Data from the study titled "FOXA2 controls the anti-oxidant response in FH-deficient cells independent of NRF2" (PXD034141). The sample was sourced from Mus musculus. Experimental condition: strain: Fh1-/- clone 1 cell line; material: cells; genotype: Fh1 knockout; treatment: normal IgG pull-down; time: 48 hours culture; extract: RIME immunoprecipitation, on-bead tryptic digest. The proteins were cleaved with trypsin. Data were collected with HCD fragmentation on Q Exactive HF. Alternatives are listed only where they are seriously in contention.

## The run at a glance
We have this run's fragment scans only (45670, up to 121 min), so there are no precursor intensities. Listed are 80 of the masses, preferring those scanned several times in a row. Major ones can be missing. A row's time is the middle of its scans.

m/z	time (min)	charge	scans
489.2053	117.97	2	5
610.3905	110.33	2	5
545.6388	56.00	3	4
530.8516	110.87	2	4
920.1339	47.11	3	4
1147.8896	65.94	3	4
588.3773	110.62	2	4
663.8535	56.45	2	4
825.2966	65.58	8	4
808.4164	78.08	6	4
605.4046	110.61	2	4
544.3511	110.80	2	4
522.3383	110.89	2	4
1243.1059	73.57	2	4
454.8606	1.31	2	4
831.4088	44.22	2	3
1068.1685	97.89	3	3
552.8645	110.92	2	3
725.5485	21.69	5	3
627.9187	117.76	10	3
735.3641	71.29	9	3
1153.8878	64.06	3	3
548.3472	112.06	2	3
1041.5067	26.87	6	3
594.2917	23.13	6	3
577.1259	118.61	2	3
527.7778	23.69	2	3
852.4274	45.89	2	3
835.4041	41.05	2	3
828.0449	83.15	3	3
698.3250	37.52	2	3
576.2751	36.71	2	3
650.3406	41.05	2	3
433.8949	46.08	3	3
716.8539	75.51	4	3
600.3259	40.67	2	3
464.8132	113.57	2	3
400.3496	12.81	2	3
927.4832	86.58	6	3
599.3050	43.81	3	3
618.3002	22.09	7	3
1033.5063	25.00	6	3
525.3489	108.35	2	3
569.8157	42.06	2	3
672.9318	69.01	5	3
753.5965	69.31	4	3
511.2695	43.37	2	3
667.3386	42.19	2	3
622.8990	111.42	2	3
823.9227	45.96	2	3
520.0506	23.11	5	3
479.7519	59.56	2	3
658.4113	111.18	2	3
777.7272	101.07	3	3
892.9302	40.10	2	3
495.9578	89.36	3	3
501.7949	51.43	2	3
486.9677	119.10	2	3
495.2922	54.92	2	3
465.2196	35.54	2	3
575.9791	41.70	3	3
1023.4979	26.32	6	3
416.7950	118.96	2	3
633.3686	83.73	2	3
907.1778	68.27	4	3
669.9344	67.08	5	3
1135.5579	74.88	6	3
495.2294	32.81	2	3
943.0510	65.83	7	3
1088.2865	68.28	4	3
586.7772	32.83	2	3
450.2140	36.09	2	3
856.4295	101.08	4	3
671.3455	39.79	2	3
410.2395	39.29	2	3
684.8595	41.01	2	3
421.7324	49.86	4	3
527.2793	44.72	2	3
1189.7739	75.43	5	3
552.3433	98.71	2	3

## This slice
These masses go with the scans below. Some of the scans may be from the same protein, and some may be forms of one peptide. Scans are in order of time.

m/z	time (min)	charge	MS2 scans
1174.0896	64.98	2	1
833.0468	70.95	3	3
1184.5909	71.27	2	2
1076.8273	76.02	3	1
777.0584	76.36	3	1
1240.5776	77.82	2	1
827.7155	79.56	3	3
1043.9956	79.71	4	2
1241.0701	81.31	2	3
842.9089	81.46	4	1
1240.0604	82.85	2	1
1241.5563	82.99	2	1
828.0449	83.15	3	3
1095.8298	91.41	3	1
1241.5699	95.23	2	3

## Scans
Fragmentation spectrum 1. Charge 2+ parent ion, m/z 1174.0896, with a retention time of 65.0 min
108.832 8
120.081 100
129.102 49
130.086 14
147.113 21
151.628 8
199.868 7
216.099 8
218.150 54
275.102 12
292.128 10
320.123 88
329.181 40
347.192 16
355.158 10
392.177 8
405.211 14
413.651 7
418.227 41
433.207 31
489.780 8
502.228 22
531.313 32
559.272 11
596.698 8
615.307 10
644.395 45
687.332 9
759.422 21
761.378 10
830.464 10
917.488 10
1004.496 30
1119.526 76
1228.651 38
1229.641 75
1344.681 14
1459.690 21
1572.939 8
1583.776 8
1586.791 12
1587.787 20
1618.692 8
Peak annotations:
120.081,imm. F
320.123,b3
1119.526,b10
218.150,y2
129.102,y1-H2O
644.395,y6
418.227,y4
329.181,y3-H2O
1228.651,y12
531.313,y5
433.207,b4
1004.496,b9
147.113,y1
1587.787,y15 M+1
347.192,y3
130.086,y1-NH3
405.211,a4
1586.791,y15
292.128,a3
761.378,b7
216.099,internal-QS
First choice: N(deam)GFIQSLKDDPSQSANLLAEAK
Probability: 98%
Protein: Immunoglobulin G-binding protein A (spa, P38507, Staphylococcus aureus), a common contaminant

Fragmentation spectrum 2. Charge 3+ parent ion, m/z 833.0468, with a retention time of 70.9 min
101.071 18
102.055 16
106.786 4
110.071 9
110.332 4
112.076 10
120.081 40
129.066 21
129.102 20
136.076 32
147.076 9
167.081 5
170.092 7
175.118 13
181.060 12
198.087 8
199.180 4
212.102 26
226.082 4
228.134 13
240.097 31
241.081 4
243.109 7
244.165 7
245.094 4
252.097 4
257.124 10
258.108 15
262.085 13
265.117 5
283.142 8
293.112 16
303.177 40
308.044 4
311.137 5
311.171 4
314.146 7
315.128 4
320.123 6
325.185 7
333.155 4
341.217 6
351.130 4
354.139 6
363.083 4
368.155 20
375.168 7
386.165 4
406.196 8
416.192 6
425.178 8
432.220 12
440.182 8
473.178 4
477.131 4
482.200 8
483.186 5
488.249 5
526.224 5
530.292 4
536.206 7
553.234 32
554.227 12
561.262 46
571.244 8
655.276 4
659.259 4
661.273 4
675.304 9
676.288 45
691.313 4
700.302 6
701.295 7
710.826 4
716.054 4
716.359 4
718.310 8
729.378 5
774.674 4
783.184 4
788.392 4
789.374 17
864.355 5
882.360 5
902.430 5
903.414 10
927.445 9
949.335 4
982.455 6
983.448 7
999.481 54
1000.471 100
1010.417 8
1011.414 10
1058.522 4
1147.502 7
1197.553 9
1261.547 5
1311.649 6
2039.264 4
Peak annotations:
1000.471,y8
561.262,y4
676.288,y5
303.177,y2
120.081,imm. F
553.234,b5-H2O
136.076,imm. Y
240.097,b2-H2O
212.102,internal-PN
368.155,b3-H2O
101.071,imm. Q
789.374,y6
293.112,internal-YE
102.055,a1
258.108,b2
262.085,internal-NM(ox)
175.118,y1
228.134,internal-LN
432.220,y3
257.124,internal-QQ
903.414,y7
1197.553,y10-CH4SO
440.182,internal-FYE
482.200,b4-H2O
718.310,b6
283.142,internal-FY-CO
1010.417,b8
571.244,b5
406.196,internal-YEI
983.448,y8-NH3
375.168,internal-LNM(ox)
243.109,internal-QN
701.295,b6-NH3
325.185,internal-PNL
314.146,internal-QNA
1147.502,y9
700.302,b6-H2O
982.455,y8-H2O
341.217,internal-ILN
311.137,internal-FY
1261.547,y10
265.117,internal-YE-CO
483.186,b4-NH3
864.355,b7-NH3
333.155,internal-NAF
659.259,y5-NH3
473.178,internal-NM(ox)PN
386.165,b3
245.094,internal-M(ox)P
241.081,b2-NH3
First choice: EQQNAFYEILNM(ox)PNLN(deam)EEQR
Probability: 99%
Protein: Immunoglobulin G-binding protein A (spa, P38507, Staphylococcus aureus), a common contaminant

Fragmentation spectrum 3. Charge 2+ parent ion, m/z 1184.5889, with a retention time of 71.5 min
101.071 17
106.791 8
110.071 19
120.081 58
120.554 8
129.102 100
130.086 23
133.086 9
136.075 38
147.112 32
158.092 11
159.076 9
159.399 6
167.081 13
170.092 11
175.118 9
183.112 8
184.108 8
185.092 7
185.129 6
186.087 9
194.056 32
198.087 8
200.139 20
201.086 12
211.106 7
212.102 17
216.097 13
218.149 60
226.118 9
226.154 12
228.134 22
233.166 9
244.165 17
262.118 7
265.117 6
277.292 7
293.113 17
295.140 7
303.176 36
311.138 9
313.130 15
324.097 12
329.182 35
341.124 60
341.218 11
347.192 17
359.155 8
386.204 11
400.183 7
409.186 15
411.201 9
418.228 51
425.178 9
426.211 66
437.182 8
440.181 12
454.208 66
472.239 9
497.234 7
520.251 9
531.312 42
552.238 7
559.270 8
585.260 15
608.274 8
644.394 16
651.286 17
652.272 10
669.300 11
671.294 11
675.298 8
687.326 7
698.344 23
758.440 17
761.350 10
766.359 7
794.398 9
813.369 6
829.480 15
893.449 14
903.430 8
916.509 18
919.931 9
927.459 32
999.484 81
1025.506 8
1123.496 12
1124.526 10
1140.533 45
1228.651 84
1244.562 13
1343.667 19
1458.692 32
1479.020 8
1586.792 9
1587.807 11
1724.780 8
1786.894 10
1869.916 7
Peak annotations: no assignments
First choice: no confident match

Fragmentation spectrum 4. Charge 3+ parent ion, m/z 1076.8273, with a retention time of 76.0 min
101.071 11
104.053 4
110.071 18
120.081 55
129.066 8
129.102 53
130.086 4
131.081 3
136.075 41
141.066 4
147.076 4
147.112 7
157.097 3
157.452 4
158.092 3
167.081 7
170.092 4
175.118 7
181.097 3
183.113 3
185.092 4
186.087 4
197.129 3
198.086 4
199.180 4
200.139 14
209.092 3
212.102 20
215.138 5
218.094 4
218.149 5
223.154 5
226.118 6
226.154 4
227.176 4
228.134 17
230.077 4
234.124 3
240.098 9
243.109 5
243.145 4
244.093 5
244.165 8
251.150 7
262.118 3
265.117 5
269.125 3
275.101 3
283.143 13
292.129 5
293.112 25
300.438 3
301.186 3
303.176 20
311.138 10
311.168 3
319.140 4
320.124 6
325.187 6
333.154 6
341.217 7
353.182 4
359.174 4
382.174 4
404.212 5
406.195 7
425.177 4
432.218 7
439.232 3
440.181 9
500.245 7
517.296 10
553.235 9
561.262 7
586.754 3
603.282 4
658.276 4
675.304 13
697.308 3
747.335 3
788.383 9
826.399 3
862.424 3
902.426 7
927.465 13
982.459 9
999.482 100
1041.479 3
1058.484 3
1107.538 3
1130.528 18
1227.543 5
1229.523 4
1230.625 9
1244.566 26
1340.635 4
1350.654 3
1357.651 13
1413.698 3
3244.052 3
Relative to scan 2, this peptide measures about 731.34 Da heavier. Shared peaks include scan 2's y1, y2, y3 and y4.
Peak annotations:
999.482,y8
120.081,imm. F
136.075,imm. Y
303.176,y2
675.304,y5
101.071,imm. Q
982.459,y8-NH3
440.181,internal-FYE
788.383,y6
406.195,internal-YEI
432.218,y3
902.426,y7
341.217,internal-ILN
175.118,y1
500.245,y8(2+)
561.262,y4
325.187,internal-PNL
333.154,internal-NAF
382.174,internal-AFY
230.077,b2
658.276,y5-NH3
104.053,imm. M
697.308,internal-PNLNEE
158.092,y1-NH3
439.232,internal-PNLN
First choice: DNNFNKEQQNAFYEILNM(ox)PNLNEEQR
Probability: 90%
Protein: Immunoglobulin G-binding protein A (spa, P38507, Staphylococcus aureus), a common contaminant

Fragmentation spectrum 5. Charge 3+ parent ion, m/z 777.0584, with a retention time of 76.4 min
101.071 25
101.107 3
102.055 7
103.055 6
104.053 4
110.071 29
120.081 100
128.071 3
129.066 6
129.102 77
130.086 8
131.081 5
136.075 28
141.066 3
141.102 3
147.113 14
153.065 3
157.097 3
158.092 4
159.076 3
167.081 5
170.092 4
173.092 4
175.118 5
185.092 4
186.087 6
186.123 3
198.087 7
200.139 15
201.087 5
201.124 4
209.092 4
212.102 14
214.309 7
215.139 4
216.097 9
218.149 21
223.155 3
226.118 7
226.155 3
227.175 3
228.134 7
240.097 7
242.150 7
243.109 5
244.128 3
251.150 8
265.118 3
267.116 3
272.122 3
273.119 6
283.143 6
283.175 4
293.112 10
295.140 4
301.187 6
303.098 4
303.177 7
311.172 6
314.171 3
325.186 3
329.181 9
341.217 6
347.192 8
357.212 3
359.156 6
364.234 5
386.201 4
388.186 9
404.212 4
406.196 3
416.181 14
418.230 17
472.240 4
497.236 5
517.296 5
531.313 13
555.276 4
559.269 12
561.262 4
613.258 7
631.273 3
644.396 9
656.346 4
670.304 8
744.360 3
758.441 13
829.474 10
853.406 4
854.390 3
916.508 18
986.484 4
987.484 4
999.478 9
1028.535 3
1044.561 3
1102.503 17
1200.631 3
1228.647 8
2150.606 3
Peak annotations:
120.081,imm. F
129.102,y1-H2O
101.071,imm. Q
218.149,y2
916.508,y9
418.230,y4
200.139,y2-H2O
147.113,y1
531.313,y5
758.441,y7
829.474,y8
329.181,y3-H2O
644.396,y6
347.192,y3
130.086,y1-NH3
1228.647,y12
613.258,b6-NH3
102.055,imm. E
359.156,internal-KDD
341.217,internal-NLL
273.119,internal-SAN
386.201,internal-SANL
201.124,y2-NH3
987.484,b9 M+1
986.484,b9
472.240,internal-LKDD
314.171,internal-LAE
1044.561,y10
272.122,internal-AEA
101.107,imm. K
357.212,internal-LKD
First choice: N(-nh3)GFIQSLKDDPSQSANLLAEAK
Probability: 40%
Not ruled out: NGFIQ(-nh3)SLKDDPSQSANLLAEAK [30%]; another sequence or form [30%]
The site of the modification is ambiguous.
Protein: Immunoglobulin G-binding protein A (spa, P38507, Staphylococcus aureus), a common contaminant, if the peptide is right

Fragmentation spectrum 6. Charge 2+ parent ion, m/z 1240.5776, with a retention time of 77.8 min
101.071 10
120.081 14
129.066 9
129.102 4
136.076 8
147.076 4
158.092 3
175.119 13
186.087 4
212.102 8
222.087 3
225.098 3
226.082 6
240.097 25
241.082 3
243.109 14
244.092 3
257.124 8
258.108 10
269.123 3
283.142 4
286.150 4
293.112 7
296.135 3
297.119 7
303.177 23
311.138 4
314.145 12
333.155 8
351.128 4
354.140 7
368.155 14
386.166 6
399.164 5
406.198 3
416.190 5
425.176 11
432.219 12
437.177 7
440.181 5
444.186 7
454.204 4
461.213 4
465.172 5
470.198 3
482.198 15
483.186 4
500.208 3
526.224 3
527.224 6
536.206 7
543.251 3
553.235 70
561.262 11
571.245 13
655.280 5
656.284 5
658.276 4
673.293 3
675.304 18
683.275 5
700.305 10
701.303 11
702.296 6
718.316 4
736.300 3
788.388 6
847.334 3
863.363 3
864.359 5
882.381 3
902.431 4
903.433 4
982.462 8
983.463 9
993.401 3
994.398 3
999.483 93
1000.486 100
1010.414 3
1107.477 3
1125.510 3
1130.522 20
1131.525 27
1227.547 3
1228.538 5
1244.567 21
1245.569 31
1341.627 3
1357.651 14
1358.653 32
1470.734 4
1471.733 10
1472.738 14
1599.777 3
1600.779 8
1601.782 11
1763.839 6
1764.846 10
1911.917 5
Against scan 2, this peptide measures about 16.98 Da lighter. The peaks in common include that scan's b3, b5, b6, b8, y1, y2, y3 and y4. Shifted by that mass: that scan's y9 to 1130.522, y10 to 1244.567.
Peak annotations:
1000.486,y8 M+1
999.483,y8
553.235,b5-H2O
1245.569,y10 M+1
1131.525,y9 M+1
240.097,b2-H2O
303.177,y2
1244.567,y10
1130.522,y9
675.304,y5
482.198,b4-H2O
243.109,internal-QN
1357.651,y11
368.155,b3-H2O
120.081,imm. F
175.119,y1
571.245,b5
314.145,internal-QNA
432.219,y3
561.262,y4
258.108,b2
101.071,imm. Q
700.305,b6-H2O
983.463,y8-NH3 M+1
257.124,internal-QQ
136.076,imm. Y
333.155,internal-NAF
212.102,internal-PN
982.462,y8-NH3
293.112,internal-YE
788.388,y6
226.082,internal-NE-H2O
386.166,b3
440.181,internal-FYE
483.186,b4-NH3
1470.734,y12
718.316,b6
903.433,y7 M+1
658.276,y5-NH3
311.138,internal-FY
283.142,internal-FY-CO
902.431,y7
186.087,internal-NA
286.150,y2-NH3
461.213,internal-QNAF
543.251,y4-H2O
994.398,b8-NH3 M+1
158.092,y1-NH3
1010.414,b8
406.198,internal-YEI
993.401,b8-NH3
1227.547,y10-NH3
241.082,b2-NH3
863.363,b7-H2O
500.208,b4
244.092,internal-NE
1599.777,y13
First choice: EQQNAFYEILNMPNLNEEQR
Probability: 99%
Protein: Immunoglobulin G-binding protein A (spa, P38507, Staphylococcus aureus), a common contaminant

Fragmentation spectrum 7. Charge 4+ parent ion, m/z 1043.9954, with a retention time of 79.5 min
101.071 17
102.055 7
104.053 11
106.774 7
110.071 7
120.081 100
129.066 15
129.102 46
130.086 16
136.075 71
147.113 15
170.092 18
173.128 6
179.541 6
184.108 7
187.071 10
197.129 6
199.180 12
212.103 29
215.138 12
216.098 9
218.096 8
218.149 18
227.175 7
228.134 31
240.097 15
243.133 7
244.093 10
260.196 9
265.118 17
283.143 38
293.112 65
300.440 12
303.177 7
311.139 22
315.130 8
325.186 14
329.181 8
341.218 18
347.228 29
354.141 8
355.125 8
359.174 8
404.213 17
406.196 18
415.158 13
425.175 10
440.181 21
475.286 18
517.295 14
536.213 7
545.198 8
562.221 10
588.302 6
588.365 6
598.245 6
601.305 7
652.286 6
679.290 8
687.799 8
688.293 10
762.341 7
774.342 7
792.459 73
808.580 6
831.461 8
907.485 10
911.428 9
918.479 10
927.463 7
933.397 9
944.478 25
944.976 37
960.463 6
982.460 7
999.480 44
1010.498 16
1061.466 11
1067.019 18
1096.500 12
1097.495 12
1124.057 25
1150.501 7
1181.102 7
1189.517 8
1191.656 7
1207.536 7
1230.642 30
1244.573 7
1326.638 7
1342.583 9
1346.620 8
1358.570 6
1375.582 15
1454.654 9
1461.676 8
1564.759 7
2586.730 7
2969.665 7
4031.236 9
Peak annotations:
120.081,imm. F
792.459,y7
136.075,imm. Y
129.102,y1-H2O
944.976,y16(2+)
347.228,y3
1124.057,y19(2+)
440.181,internal-FYE
475.286,y4
341.218,internal-ILN
406.196,internal-YEI
101.071,imm. Q
1010.498,y17(2+)
130.086,y1-NH3
147.113,y1
325.186,internal-PNL
415.158,b4
104.053,imm. M
1061.466,b9
562.221,b5
907.485,y8
187.071,b2
933.397,b8
260.196,y2
359.174,internal-LNM
679.290,b12-NH3(2+)
329.181,internal-IQS
545.198,b5-NH3
1189.517,b10
687.799,b12(2+)
1564.759,y13
1326.638,y22(2+)
1191.656,y10
102.055,imm. E
652.286,b11(2+)
588.365,y5
First choice: ADNNFNKEQQNAFYEILNMPNLN(deam)EEQRN(deam)GFIQSLK
Probability: 80%
Not ruled out: ADNNFNKEQQNAFYEILNMPNLNEEQ(deam)RN(deam)GFIQSLK [5%]; ADNNFNKEQQNAFYEILNMPN(deam)LNEEQRN(deam)GFIQSLK [5%]
The site of the modification is ambiguous.
Protein: Immunoglobulin G-binding protein A (spa, P38507, Staphylococcus aureus), a common contaminant

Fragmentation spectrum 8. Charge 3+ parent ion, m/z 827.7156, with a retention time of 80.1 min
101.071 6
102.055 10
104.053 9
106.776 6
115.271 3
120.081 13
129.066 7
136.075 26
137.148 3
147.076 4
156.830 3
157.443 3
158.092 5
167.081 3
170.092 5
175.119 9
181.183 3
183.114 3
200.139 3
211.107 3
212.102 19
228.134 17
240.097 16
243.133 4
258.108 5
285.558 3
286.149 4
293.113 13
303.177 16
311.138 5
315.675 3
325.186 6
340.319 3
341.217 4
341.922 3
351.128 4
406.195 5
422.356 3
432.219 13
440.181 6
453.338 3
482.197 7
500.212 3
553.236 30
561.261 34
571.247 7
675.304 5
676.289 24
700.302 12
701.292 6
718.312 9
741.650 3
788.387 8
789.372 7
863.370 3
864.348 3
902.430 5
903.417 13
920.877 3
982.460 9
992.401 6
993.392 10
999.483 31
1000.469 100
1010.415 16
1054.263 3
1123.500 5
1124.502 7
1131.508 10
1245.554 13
Relative to scan 6, the neutral mass is about 0.98 Da heavier. The peaks in common include scan 6's b4, b5, b6, b8, y1, y2, y3 and y4. Shifted by that mass: scan 6's y5 to 676.289, y6 to 789.372, y7 to 903.417, y8 to 1000.469, y9 to 1131.508.
Peak annotations:
1000.469,y8
561.261,y4
553.236,b5-H2O
136.075,imm. Y
676.289,y5
212.102,internal-PN
228.134,internal-LN
240.097,b2-H2O
303.177,y2
1010.415,b8
432.219,y3
293.113,internal-YE
903.417,y7
1245.554,y10
120.081,imm. F
700.302,b6-H2O
1131.508,y9
993.392,b8-NH3
102.055,a1
718.312,b6
175.119,y1
104.053,imm. M
982.460,y8-H2O
571.247,b5
789.372,y6
1124.502,b9 M+1
482.197,b4-H2O
701.292,b6-NH3
440.181,internal-FYE
992.401,b8-H2O
325.186,internal-PNL
101.071,imm. Q
1123.500,b9
406.195,internal-YEI
311.138,internal-FY
158.092,y1-NH3
258.108,b2
286.149,y2-NH3
341.217,internal-ILN
243.133,internal-EI
200.139,internal-LN-CO
500.212,b4
864.348,b7-NH3
863.370,b7-H2O
First choice: EQQNAFYEILNMPNLN(deam)EEQR
Probability: 55%
Not ruled out: EQQNAFYEILNMPN(deam)LNEEQR [40%]
The site of the modification is ambiguous.
Protein: Immunoglobulin G-binding protein A (spa, P38507, Staphylococcus aureus), a common contaminant

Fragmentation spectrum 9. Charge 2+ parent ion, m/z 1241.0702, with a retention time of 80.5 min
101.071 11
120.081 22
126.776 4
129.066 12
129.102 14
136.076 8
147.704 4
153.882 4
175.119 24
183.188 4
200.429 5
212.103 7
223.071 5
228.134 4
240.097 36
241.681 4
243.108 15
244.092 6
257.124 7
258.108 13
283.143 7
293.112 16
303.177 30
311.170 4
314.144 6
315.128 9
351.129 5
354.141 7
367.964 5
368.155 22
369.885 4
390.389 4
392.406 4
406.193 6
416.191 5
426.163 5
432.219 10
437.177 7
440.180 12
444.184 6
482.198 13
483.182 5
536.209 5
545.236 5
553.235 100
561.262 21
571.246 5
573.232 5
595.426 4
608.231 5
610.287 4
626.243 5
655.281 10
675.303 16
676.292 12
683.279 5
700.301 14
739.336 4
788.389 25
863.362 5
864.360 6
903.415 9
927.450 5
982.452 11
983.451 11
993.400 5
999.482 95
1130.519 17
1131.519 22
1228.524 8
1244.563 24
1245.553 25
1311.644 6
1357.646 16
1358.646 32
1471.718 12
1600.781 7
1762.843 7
Relative to scan 6, this peptide measures about 0.99 Da heavier. Recurring here: scan 6's y1, y2, y3, y4, y5, y6, y8 and y9. Shifted by that mass: scan 6's y10 to 1245.553, y11 to 1358.646, y12 to 1471.718.
Peak annotations:
553.235,b5-H2O
999.482,y8
240.097,b2-H2O
1358.646,y11
303.177,y2
1245.553,y10
788.389,y6
175.119,y1
368.155,b3-H2O
1131.519,y9 M+1
120.081,imm. F
561.262,y4
1130.519,y9
293.112,internal-YE
675.303,y5
243.108,internal-QN
700.301,b6-H2O
258.108,b2
482.198,b4-H2O
1471.718,y12
440.180,internal-FYE
983.451,y8-NH3 M+1
982.452,y8-NH3
101.071,imm. Q
432.219,y3
1228.524,y10-NH3
136.076,imm. Y
212.103,internal-PN
257.124,internal-QQ
244.092,internal-NE
406.193,internal-YEI
314.144,internal-QNA
863.362,b7-H2O
571.246,b5
993.400,b8-NH3
483.182,b4-NH3
228.134,internal-NL
First choice: EQQNAFYEILN(deam)MPNLNEEQR
Probability: 95%
Protein: Immunoglobulin G-binding protein A (spa, P38507, Staphylococcus aureus), a common contaminant

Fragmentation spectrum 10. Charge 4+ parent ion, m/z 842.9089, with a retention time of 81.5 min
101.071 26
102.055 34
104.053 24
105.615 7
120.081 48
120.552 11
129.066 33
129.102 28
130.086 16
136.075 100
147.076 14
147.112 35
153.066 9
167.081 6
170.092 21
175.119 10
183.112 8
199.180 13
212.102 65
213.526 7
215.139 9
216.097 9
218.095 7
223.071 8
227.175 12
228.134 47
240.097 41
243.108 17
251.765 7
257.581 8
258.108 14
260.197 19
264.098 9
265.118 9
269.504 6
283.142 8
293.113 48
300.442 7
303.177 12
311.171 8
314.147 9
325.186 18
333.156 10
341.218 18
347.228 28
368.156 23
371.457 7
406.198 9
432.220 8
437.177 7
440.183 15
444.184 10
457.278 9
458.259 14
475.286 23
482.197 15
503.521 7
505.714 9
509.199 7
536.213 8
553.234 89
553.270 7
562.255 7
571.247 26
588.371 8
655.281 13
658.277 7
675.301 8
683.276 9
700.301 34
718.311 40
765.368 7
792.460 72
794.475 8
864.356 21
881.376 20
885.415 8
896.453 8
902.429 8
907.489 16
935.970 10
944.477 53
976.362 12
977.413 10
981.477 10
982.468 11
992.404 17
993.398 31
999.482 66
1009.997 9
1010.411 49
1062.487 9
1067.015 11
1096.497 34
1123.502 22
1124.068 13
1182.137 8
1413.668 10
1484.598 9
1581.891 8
Against scan 2, the neutral mass is about 871.49 Da heavier. Shared peaks include scan 2's b2, b5, b6 and b8.
Peak annotations:
136.075,imm. Y
553.234,b5-H2O
792.460,y7
212.102,internal-PN
944.477,y16(2+)
1010.411,b8
293.113,internal-YE
120.081,imm. F
228.134,internal-LN
240.097,b2-H2O
718.311,b6
147.112,y1
700.301,b6-H2O
102.055,a1
993.398,b8-NH3
129.102,y1-H2O
347.228,y3
571.247,b5
101.071,imm. Q
104.053,imm. M
368.156,b3-H2O
475.286,y4
1123.502,b9
864.356,b7-NH3
881.376,b7
260.197,y2
341.218,internal-ILN
325.186,internal-PNL
243.108,internal-QN
992.404,b8-H2O
130.086,y1-NH3
907.489,y8
482.197,b4-H2O
440.183,internal-FYE
258.108,b2
458.259,y4-NH3
199.180,internal-IL-CO
227.175,internal-IL
1067.015,y18(2+)
333.156,internal-NAF
935.970,y16-NH3(2+)
1009.997,y17(2+)
457.278,y4-H2O
265.118,internal-YE-CO
216.097,internal-QS
406.198,internal-YEI
314.147,internal-QNA
588.371,y5
First choice: EQQNAFYEILNMPNLNEEQRN(deam)GFIQSLK
Probability: 95%
Protein: Immunoglobulin G-binding protein A (spa, P38507, Staphylococcus aureus), a common contaminant

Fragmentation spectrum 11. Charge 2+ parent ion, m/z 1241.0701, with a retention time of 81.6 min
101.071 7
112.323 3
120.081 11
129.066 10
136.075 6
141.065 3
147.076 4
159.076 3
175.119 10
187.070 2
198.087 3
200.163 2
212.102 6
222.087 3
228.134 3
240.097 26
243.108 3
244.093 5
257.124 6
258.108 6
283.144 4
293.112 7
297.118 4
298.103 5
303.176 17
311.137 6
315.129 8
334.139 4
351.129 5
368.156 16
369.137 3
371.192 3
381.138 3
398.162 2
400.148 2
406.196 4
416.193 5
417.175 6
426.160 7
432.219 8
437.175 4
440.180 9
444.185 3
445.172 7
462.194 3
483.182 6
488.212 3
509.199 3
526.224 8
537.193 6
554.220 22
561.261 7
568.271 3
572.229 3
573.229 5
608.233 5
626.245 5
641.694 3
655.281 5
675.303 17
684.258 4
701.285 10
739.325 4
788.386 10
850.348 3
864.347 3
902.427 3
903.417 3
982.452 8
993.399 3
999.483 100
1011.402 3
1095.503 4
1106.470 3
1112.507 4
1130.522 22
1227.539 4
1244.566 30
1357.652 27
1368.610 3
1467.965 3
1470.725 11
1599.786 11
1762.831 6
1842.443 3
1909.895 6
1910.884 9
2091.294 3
Same precursor as scan 9. A modification may sit on another residue here, which would move the fragments between the two sites. Shared peaks include that scan's y1, y2, y3, y4, y5, y6, y8 and y9.
Peak annotations:
999.483,y8
1244.566,y10
1357.652,y11
240.097,b2-H2O
554.220,b5-H2O
1130.522,y9
675.303,y5
303.176,y2
368.156,b3-H2O
1599.786,y13
1470.725,y12
120.081,imm. F
701.285,b6-H2O
788.386,y6
175.119,y1
440.180,internal-FYE
1910.884,y15 M+1
315.129,internal-QN(deam)A
982.452,y8-NH3
432.219,y3
293.112,internal-YE
561.261,y4
101.071,imm. Q
257.124,internal-QQ
1762.831,y14
258.108,b2
136.075,imm. Y
212.102,internal-PN
311.137,internal-FY
1909.895,y15
483.182,b4-H2O
244.093,internal-QN(deam)
1227.539,y10-NH3
1112.507,y18(2+)
334.139,internal-N(deam)AF
406.196,internal-YEI
283.144,internal-FY-CO
228.134,internal-LN
864.347,b7-H2O
1011.402,b8
159.076,internal-N(deam)A-CO
902.427,y7
462.194,internal-QN(deam)AF
369.137,b3-NH3
993.399,b8-H2O
572.229,b5
1106.470,b9-H2O
568.271,internal-PNLNE
187.070,internal-N(deam)A
First choice: EQQN(deam)AFYEILNMPNLNEEQR
Probability: 95%
Protein: Immunoglobulin G-binding protein A (spa, P38507, Staphylococcus aureus), a common contaminant

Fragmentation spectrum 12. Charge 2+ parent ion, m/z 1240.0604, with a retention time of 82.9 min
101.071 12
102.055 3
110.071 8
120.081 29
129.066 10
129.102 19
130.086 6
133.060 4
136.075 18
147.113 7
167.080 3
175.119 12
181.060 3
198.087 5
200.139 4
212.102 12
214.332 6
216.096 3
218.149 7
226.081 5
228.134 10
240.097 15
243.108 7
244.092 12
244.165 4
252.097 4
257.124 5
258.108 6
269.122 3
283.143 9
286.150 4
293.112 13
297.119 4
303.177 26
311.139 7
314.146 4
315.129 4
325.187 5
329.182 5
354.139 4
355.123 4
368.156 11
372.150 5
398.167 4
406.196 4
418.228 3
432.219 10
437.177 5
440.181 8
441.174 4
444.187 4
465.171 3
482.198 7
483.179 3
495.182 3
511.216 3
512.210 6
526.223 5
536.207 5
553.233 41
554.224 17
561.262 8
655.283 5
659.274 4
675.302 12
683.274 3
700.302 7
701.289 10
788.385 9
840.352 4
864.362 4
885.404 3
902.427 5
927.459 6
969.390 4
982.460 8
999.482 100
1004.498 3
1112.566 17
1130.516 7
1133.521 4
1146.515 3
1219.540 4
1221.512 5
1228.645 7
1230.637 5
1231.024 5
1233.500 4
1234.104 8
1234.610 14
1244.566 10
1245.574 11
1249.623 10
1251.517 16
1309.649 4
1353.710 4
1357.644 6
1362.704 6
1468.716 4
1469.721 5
Peak annotations:
999.482,y8
120.081,imm. F
303.177,y2
136.075,imm. Y
554.224,b5
240.097,b2-H2O
293.112,internal-YE
675.302,y5
101.071,imm. Q
244.092,internal-NE
175.119,y1
212.102,internal-PN
368.156,b3-H2O
228.134,internal-LN
701.289,b6
432.219,y3
283.143,internal-FY-CO
788.385,y6
561.262,y4
440.181,internal-FYE
982.460,y8-NH3
311.139,internal-FY
258.108,b2
536.207,b5-H2O
526.223,a5
198.087,internal-QN(-nh3)-CO
257.124,internal-QQ
902.427,y7
226.081,internal-QN(-nh3)
325.187,internal-PNL
1469.721,y12-NH3
297.119,internal-QN(-nh3)A
354.139,internal-QQN(-nh3)
286.150,y2-NH3
444.187,internal-QN(-nh3)AF
1468.716,y12-H2O
406.196,internal-YEI
1309.649,y11-CH4SO
200.139,internal-LN-CO
864.362,b7
216.096,internal-NE-CO
483.179,b4
1146.515,y9
511.216,internal-AFYE
683.274,b6-H2O
885.404,y7-NH3
465.171,b4-H2O
102.055,a1
First choice: EQQN(-nh3)AFYEILNM(ox)PNLNEEQR
Probability: 40%
Not ruled out: EQQNAFYEILN(-nh3)M(ox)PNLNEEQR [30%]; another sequence or form [30%]
The site of the modification is ambiguous.
Protein: Immunoglobulin G-binding protein A (spa, P38507, Staphylococcus aureus), a common contaminant, if the peptide is right

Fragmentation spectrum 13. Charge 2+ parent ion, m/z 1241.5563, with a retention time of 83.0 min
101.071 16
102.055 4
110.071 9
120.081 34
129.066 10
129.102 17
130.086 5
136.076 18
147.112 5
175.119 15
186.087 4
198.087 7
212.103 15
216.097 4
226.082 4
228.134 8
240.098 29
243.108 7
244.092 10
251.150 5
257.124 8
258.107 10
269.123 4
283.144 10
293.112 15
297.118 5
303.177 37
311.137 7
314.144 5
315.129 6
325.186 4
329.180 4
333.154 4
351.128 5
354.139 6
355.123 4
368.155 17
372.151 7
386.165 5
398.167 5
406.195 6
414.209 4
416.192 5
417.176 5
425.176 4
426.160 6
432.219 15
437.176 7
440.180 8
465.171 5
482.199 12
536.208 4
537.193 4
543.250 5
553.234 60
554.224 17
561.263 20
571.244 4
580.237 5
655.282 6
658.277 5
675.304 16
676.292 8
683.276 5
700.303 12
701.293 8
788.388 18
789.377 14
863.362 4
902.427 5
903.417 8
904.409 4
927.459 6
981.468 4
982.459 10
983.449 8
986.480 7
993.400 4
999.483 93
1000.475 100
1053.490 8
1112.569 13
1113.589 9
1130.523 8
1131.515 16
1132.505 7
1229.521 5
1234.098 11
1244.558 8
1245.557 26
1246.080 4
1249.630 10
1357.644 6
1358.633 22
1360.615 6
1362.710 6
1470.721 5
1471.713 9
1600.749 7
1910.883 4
Peak annotations:
1000.475,y8
553.234,b5-H2O
303.177,y2
120.081,imm. F
240.098,b2-H2O
1245.557,y10
1358.633,y11
561.263,y4
136.076,imm. Y
788.388,y6
554.224,b5-NH3
368.155,b3-H2O
101.071,imm. Q
1131.515,y9
675.304,y5
293.112,internal-YE
432.219,y3
175.119,y1
700.303,b6-H2O
482.199,b4-H2O
244.092,internal-NE
283.144,internal-FY-CO
258.107,b2
982.459,y8-H2O
1471.713,y12
440.180,internal-FYE
257.124,internal-QQ
903.417,y7
701.293,b6-NH3
983.449,y8-NH3
228.134,internal-LN
311.137,internal-FY
243.108,internal-QN
1600.749,y13
406.195,internal-YEI
658.277,y5-NH3
386.165,b3
543.250,y4-H2O
314.144,internal-QNA
863.362,b7-H2O
571.244,b5
333.154,internal-NAF
1910.883,y15
993.400,b8-NH3
216.097,internal-NE-CO
102.055,a1
186.087,internal-NA
414.209,y3-H2O
226.082,internal-NE-H2O
First choice: EQQNAFYEILNMPN(deam)LNEEQR at M+1
Probability: 90%
Protein: Immunoglobulin G-binding protein A (spa, P38507, Staphylococcus aureus), a common contaminant

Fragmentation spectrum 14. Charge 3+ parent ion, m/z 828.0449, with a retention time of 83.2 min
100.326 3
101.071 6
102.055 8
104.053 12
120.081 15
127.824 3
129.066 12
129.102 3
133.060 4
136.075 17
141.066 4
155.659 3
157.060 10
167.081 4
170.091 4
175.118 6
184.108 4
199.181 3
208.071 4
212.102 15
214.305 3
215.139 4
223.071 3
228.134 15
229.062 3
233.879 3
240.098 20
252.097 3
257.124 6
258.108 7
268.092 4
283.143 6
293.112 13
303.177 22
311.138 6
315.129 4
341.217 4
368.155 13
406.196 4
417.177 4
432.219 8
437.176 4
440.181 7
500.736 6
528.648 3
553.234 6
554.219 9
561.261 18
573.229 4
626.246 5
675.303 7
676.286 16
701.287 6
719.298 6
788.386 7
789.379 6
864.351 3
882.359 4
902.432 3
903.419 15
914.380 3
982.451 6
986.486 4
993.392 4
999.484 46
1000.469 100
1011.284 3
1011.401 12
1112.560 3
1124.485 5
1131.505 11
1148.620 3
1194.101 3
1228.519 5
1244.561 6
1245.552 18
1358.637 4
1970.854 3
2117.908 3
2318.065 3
Against scan 9, the neutral mass is about 0.99 Da heavier. Recurring here: scan 9's y1, y2, y3, y4, y5, y6, y10 and y11. Shifted by that mass: scan 9's y8 to 1000.469, y9 to 1131.505.
Peak annotations:
1000.469,y8
303.177,y2
240.098,b2-H2O
1245.552,y10
561.261,y4
136.075,imm. Y
120.081,imm. F
228.134,internal-LN
903.419,y7
368.155,b3-H2O
293.112,internal-YE
104.053,imm. M
1011.401,b8
1131.505,y9
554.219,b5-H2O
102.055,a1
432.219,y3
440.181,internal-FYE
788.386,y6
675.303,y5
258.108,b2
701.287,b6-H2O
283.143,internal-FY-CO
311.138,internal-FY
101.071,imm. Q
719.298,b6
982.451,y8-H2O
500.736,y8(2+)
257.124,internal-QQ
175.118,y1
1124.485,b9
1228.519,y10-NH3
341.217,internal-ILN
315.129,internal-QN(deam)A
882.359,b7
406.196,internal-YEI
993.392,b8-H2O
1358.637,y11
864.351,b7-H2O
First choice: EQQN(deam)AFYEILNMPN(deam)LNEEQR
Probability: 50%
Not ruled out: EQQN(deam)AFYEILNMPNLN(deam)EEQR [40%]
The site of the modification is ambiguous.
Protein: Immunoglobulin G-binding protein A (spa, P38507, Staphylococcus aureus), a common contaminant

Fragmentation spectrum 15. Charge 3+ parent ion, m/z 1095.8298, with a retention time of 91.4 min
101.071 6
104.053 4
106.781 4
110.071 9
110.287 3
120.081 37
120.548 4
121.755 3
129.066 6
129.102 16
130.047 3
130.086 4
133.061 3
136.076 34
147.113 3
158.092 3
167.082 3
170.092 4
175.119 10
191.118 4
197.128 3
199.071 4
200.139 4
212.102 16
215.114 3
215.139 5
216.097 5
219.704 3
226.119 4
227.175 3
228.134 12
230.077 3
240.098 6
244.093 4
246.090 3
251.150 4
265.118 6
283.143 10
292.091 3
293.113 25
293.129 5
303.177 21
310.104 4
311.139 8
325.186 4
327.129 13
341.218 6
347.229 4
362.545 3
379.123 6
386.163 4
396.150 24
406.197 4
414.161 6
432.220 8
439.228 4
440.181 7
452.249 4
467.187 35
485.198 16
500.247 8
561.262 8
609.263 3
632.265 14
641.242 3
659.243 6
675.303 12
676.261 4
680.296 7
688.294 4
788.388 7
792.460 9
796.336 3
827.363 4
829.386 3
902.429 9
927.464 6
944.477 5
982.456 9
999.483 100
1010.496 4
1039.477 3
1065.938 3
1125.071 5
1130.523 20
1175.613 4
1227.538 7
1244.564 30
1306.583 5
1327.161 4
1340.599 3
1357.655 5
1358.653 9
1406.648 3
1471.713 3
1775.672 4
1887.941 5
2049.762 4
Peak annotations:
999.483,y8
120.081,imm. F
136.076,imm. Y
1244.564,y10
293.113,internal-YE
303.177,y2
1130.523,y9
212.102,internal-PN
228.134,internal-LN
675.303,y5
175.119,y1
283.143,internal-FY-CO
902.429,y7
1358.653,y11 M+1
982.456,y8-NH3
561.262,y4
500.247,y8(2+)
311.139,internal-FY
432.220,y3
1227.538,y10-NH3
788.388,y6
440.181,internal-FYE
659.243,b6-NH3
101.071,imm. Q
341.218,internal-ILN
265.118,internal-YE-CO
1357.655,y11
216.097,internal-NE-CO
104.053,imm. M
325.186,internal-PNL
406.197,internal-YEI
676.261,b6
688.294,b12(2+)
200.139,internal-LN-CO
244.093,internal-NE
439.228,internal-PNLN
227.175,internal-IL
158.092,y1-NH3
1039.477,y17-NH3(2+)
230.077,internal-DN
246.090,internal-NM
First choice: ADNNFNKEQ(deam)QNAFYEILNMPNLNEEQR at M+1
Probability: 60%
Not ruled out: ADNNFNKEQQ(deam)N(deam)AFYEILNMPNLNEEQR [10%]; ADNNFNKEQ(deam)QN(deam)AFYEILNMPNLNEEQR [5%]; another sequence or form [25%]
Protein: Immunoglobulin G-binding protein A (spa, P38507, Staphylococcus aureus), a common contaminant, if the peptide is right

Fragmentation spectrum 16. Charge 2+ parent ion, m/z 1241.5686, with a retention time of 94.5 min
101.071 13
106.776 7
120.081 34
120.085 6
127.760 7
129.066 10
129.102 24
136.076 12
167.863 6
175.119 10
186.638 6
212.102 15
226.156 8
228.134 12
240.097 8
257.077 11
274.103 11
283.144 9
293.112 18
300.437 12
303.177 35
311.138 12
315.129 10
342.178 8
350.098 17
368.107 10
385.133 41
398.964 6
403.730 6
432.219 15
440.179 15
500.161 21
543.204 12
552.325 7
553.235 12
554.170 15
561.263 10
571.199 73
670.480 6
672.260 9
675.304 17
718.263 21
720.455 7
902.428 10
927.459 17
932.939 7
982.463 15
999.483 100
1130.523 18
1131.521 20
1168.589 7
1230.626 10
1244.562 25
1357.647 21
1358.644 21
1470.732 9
Peak annotations:
999.483,y8
303.177,y2
120.081,imm. F
1244.562,y10
1358.644,y11 M+1
1357.647,y11
1131.521,y9 M+1
1130.523,y9
675.304,y5
982.463,y8-NH3
440.179,internal-FYE
432.219,y3
101.071,imm. Q
136.076,imm. Y
175.119,y1
315.129,internal-Q(deam)NA
902.428,y7
561.263,y4
1470.732,y12
240.097,b2-H2O
342.178,internal-NLN
First choice: EQQ(deam)NAFYEILNMPNLNEEQR at M+1
Probability: 65%
Not ruled out: EQQ(deam)N(deam)AFYEILNMPNLNEEQR [15%]; EQ(deam)QNAFYEILNMPNLNEEQR at M+1 [5%]; another sequence or form [15%]
Protein: Immunoglobulin G-binding protein A (spa, P38507, Staphylococcus aureus), a common contaminant

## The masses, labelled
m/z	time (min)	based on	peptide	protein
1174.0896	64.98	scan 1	N(deam)GFIQSLKDDPSQSANLLAEAK	spa of Staphylococcus aureus, a contaminant
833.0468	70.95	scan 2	EQQNAFYEILNM(ox)PNLN(deam)EEQR	spa of Staphylococcus aureus, a contaminant
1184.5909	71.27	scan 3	unlabelled	-
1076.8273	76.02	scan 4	DNNFNKEQQNAFYEILNM(ox)PNLNEEQR	spa of Staphylococcus aureus, a contaminant
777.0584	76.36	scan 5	N(-nh3)GFIQSLKDDPSQSANLLAEAK (only a guess)	spa of Staphylococcus aureus, a contaminant, if the peptide is right
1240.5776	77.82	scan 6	EQQNAFYEILNMPNLNEEQR	spa of Staphylococcus aureus, a contaminant
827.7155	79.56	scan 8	EQQNAFYEILNMPNLN(deam)EEQR (site uncertain)	spa of Staphylococcus aureus, a contaminant
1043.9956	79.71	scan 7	ADNNFNKEQQNAFYEILNMPNLN(deam)EEQRN(deam)GFIQSLK (site uncertain)	spa of Staphylococcus aureus, a contaminant
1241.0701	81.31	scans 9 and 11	EQQN(deam)AFYEILNMPNLNEEQR	spa of Staphylococcus aureus, a contaminant
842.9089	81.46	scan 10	EQQNAFYEILNMPNLNEEQRN(deam)GFIQSLK	spa of Staphylococcus aureus, a contaminant
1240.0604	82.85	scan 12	EQQN(-nh3)AFYEILNM(ox)PNLNEEQR (only a guess)	spa of Staphylococcus aureus, a contaminant, if the peptide is right
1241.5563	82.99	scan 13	EQQNAFYEILNMPN(deam)LNEEQR at M+1	spa of Staphylococcus aureus, a contaminant
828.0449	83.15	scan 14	EQQN(deam)AFYEILNMPN(deam)LNEEQR (site uncertain)	spa of Staphylococcus aureus, a contaminant
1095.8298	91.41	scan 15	ADNNFNKEQ(deam)QNAFYEILNMPNLNEEQR at M+1 (uncertain)	spa of Staphylococcus aureus, a contaminant, if the peptide is right
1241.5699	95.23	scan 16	EQQ(deam)NAFYEILNMPNLNEEQR at M+1 (modification uncertain)	spa of Staphylococcus aureus, a contaminant

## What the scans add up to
- Scans 1, 2, 4, 6, 7, 8, 9, 10, 11, 13, 14 and 16: 5 peptides of Immunoglobulin G-binding protein A (spa, P38507, Staphylococcus aureus), a common contaminant. These scans cover residues 154-202 of its 508 residues. Scans 5, 12 and 15 may belong here too.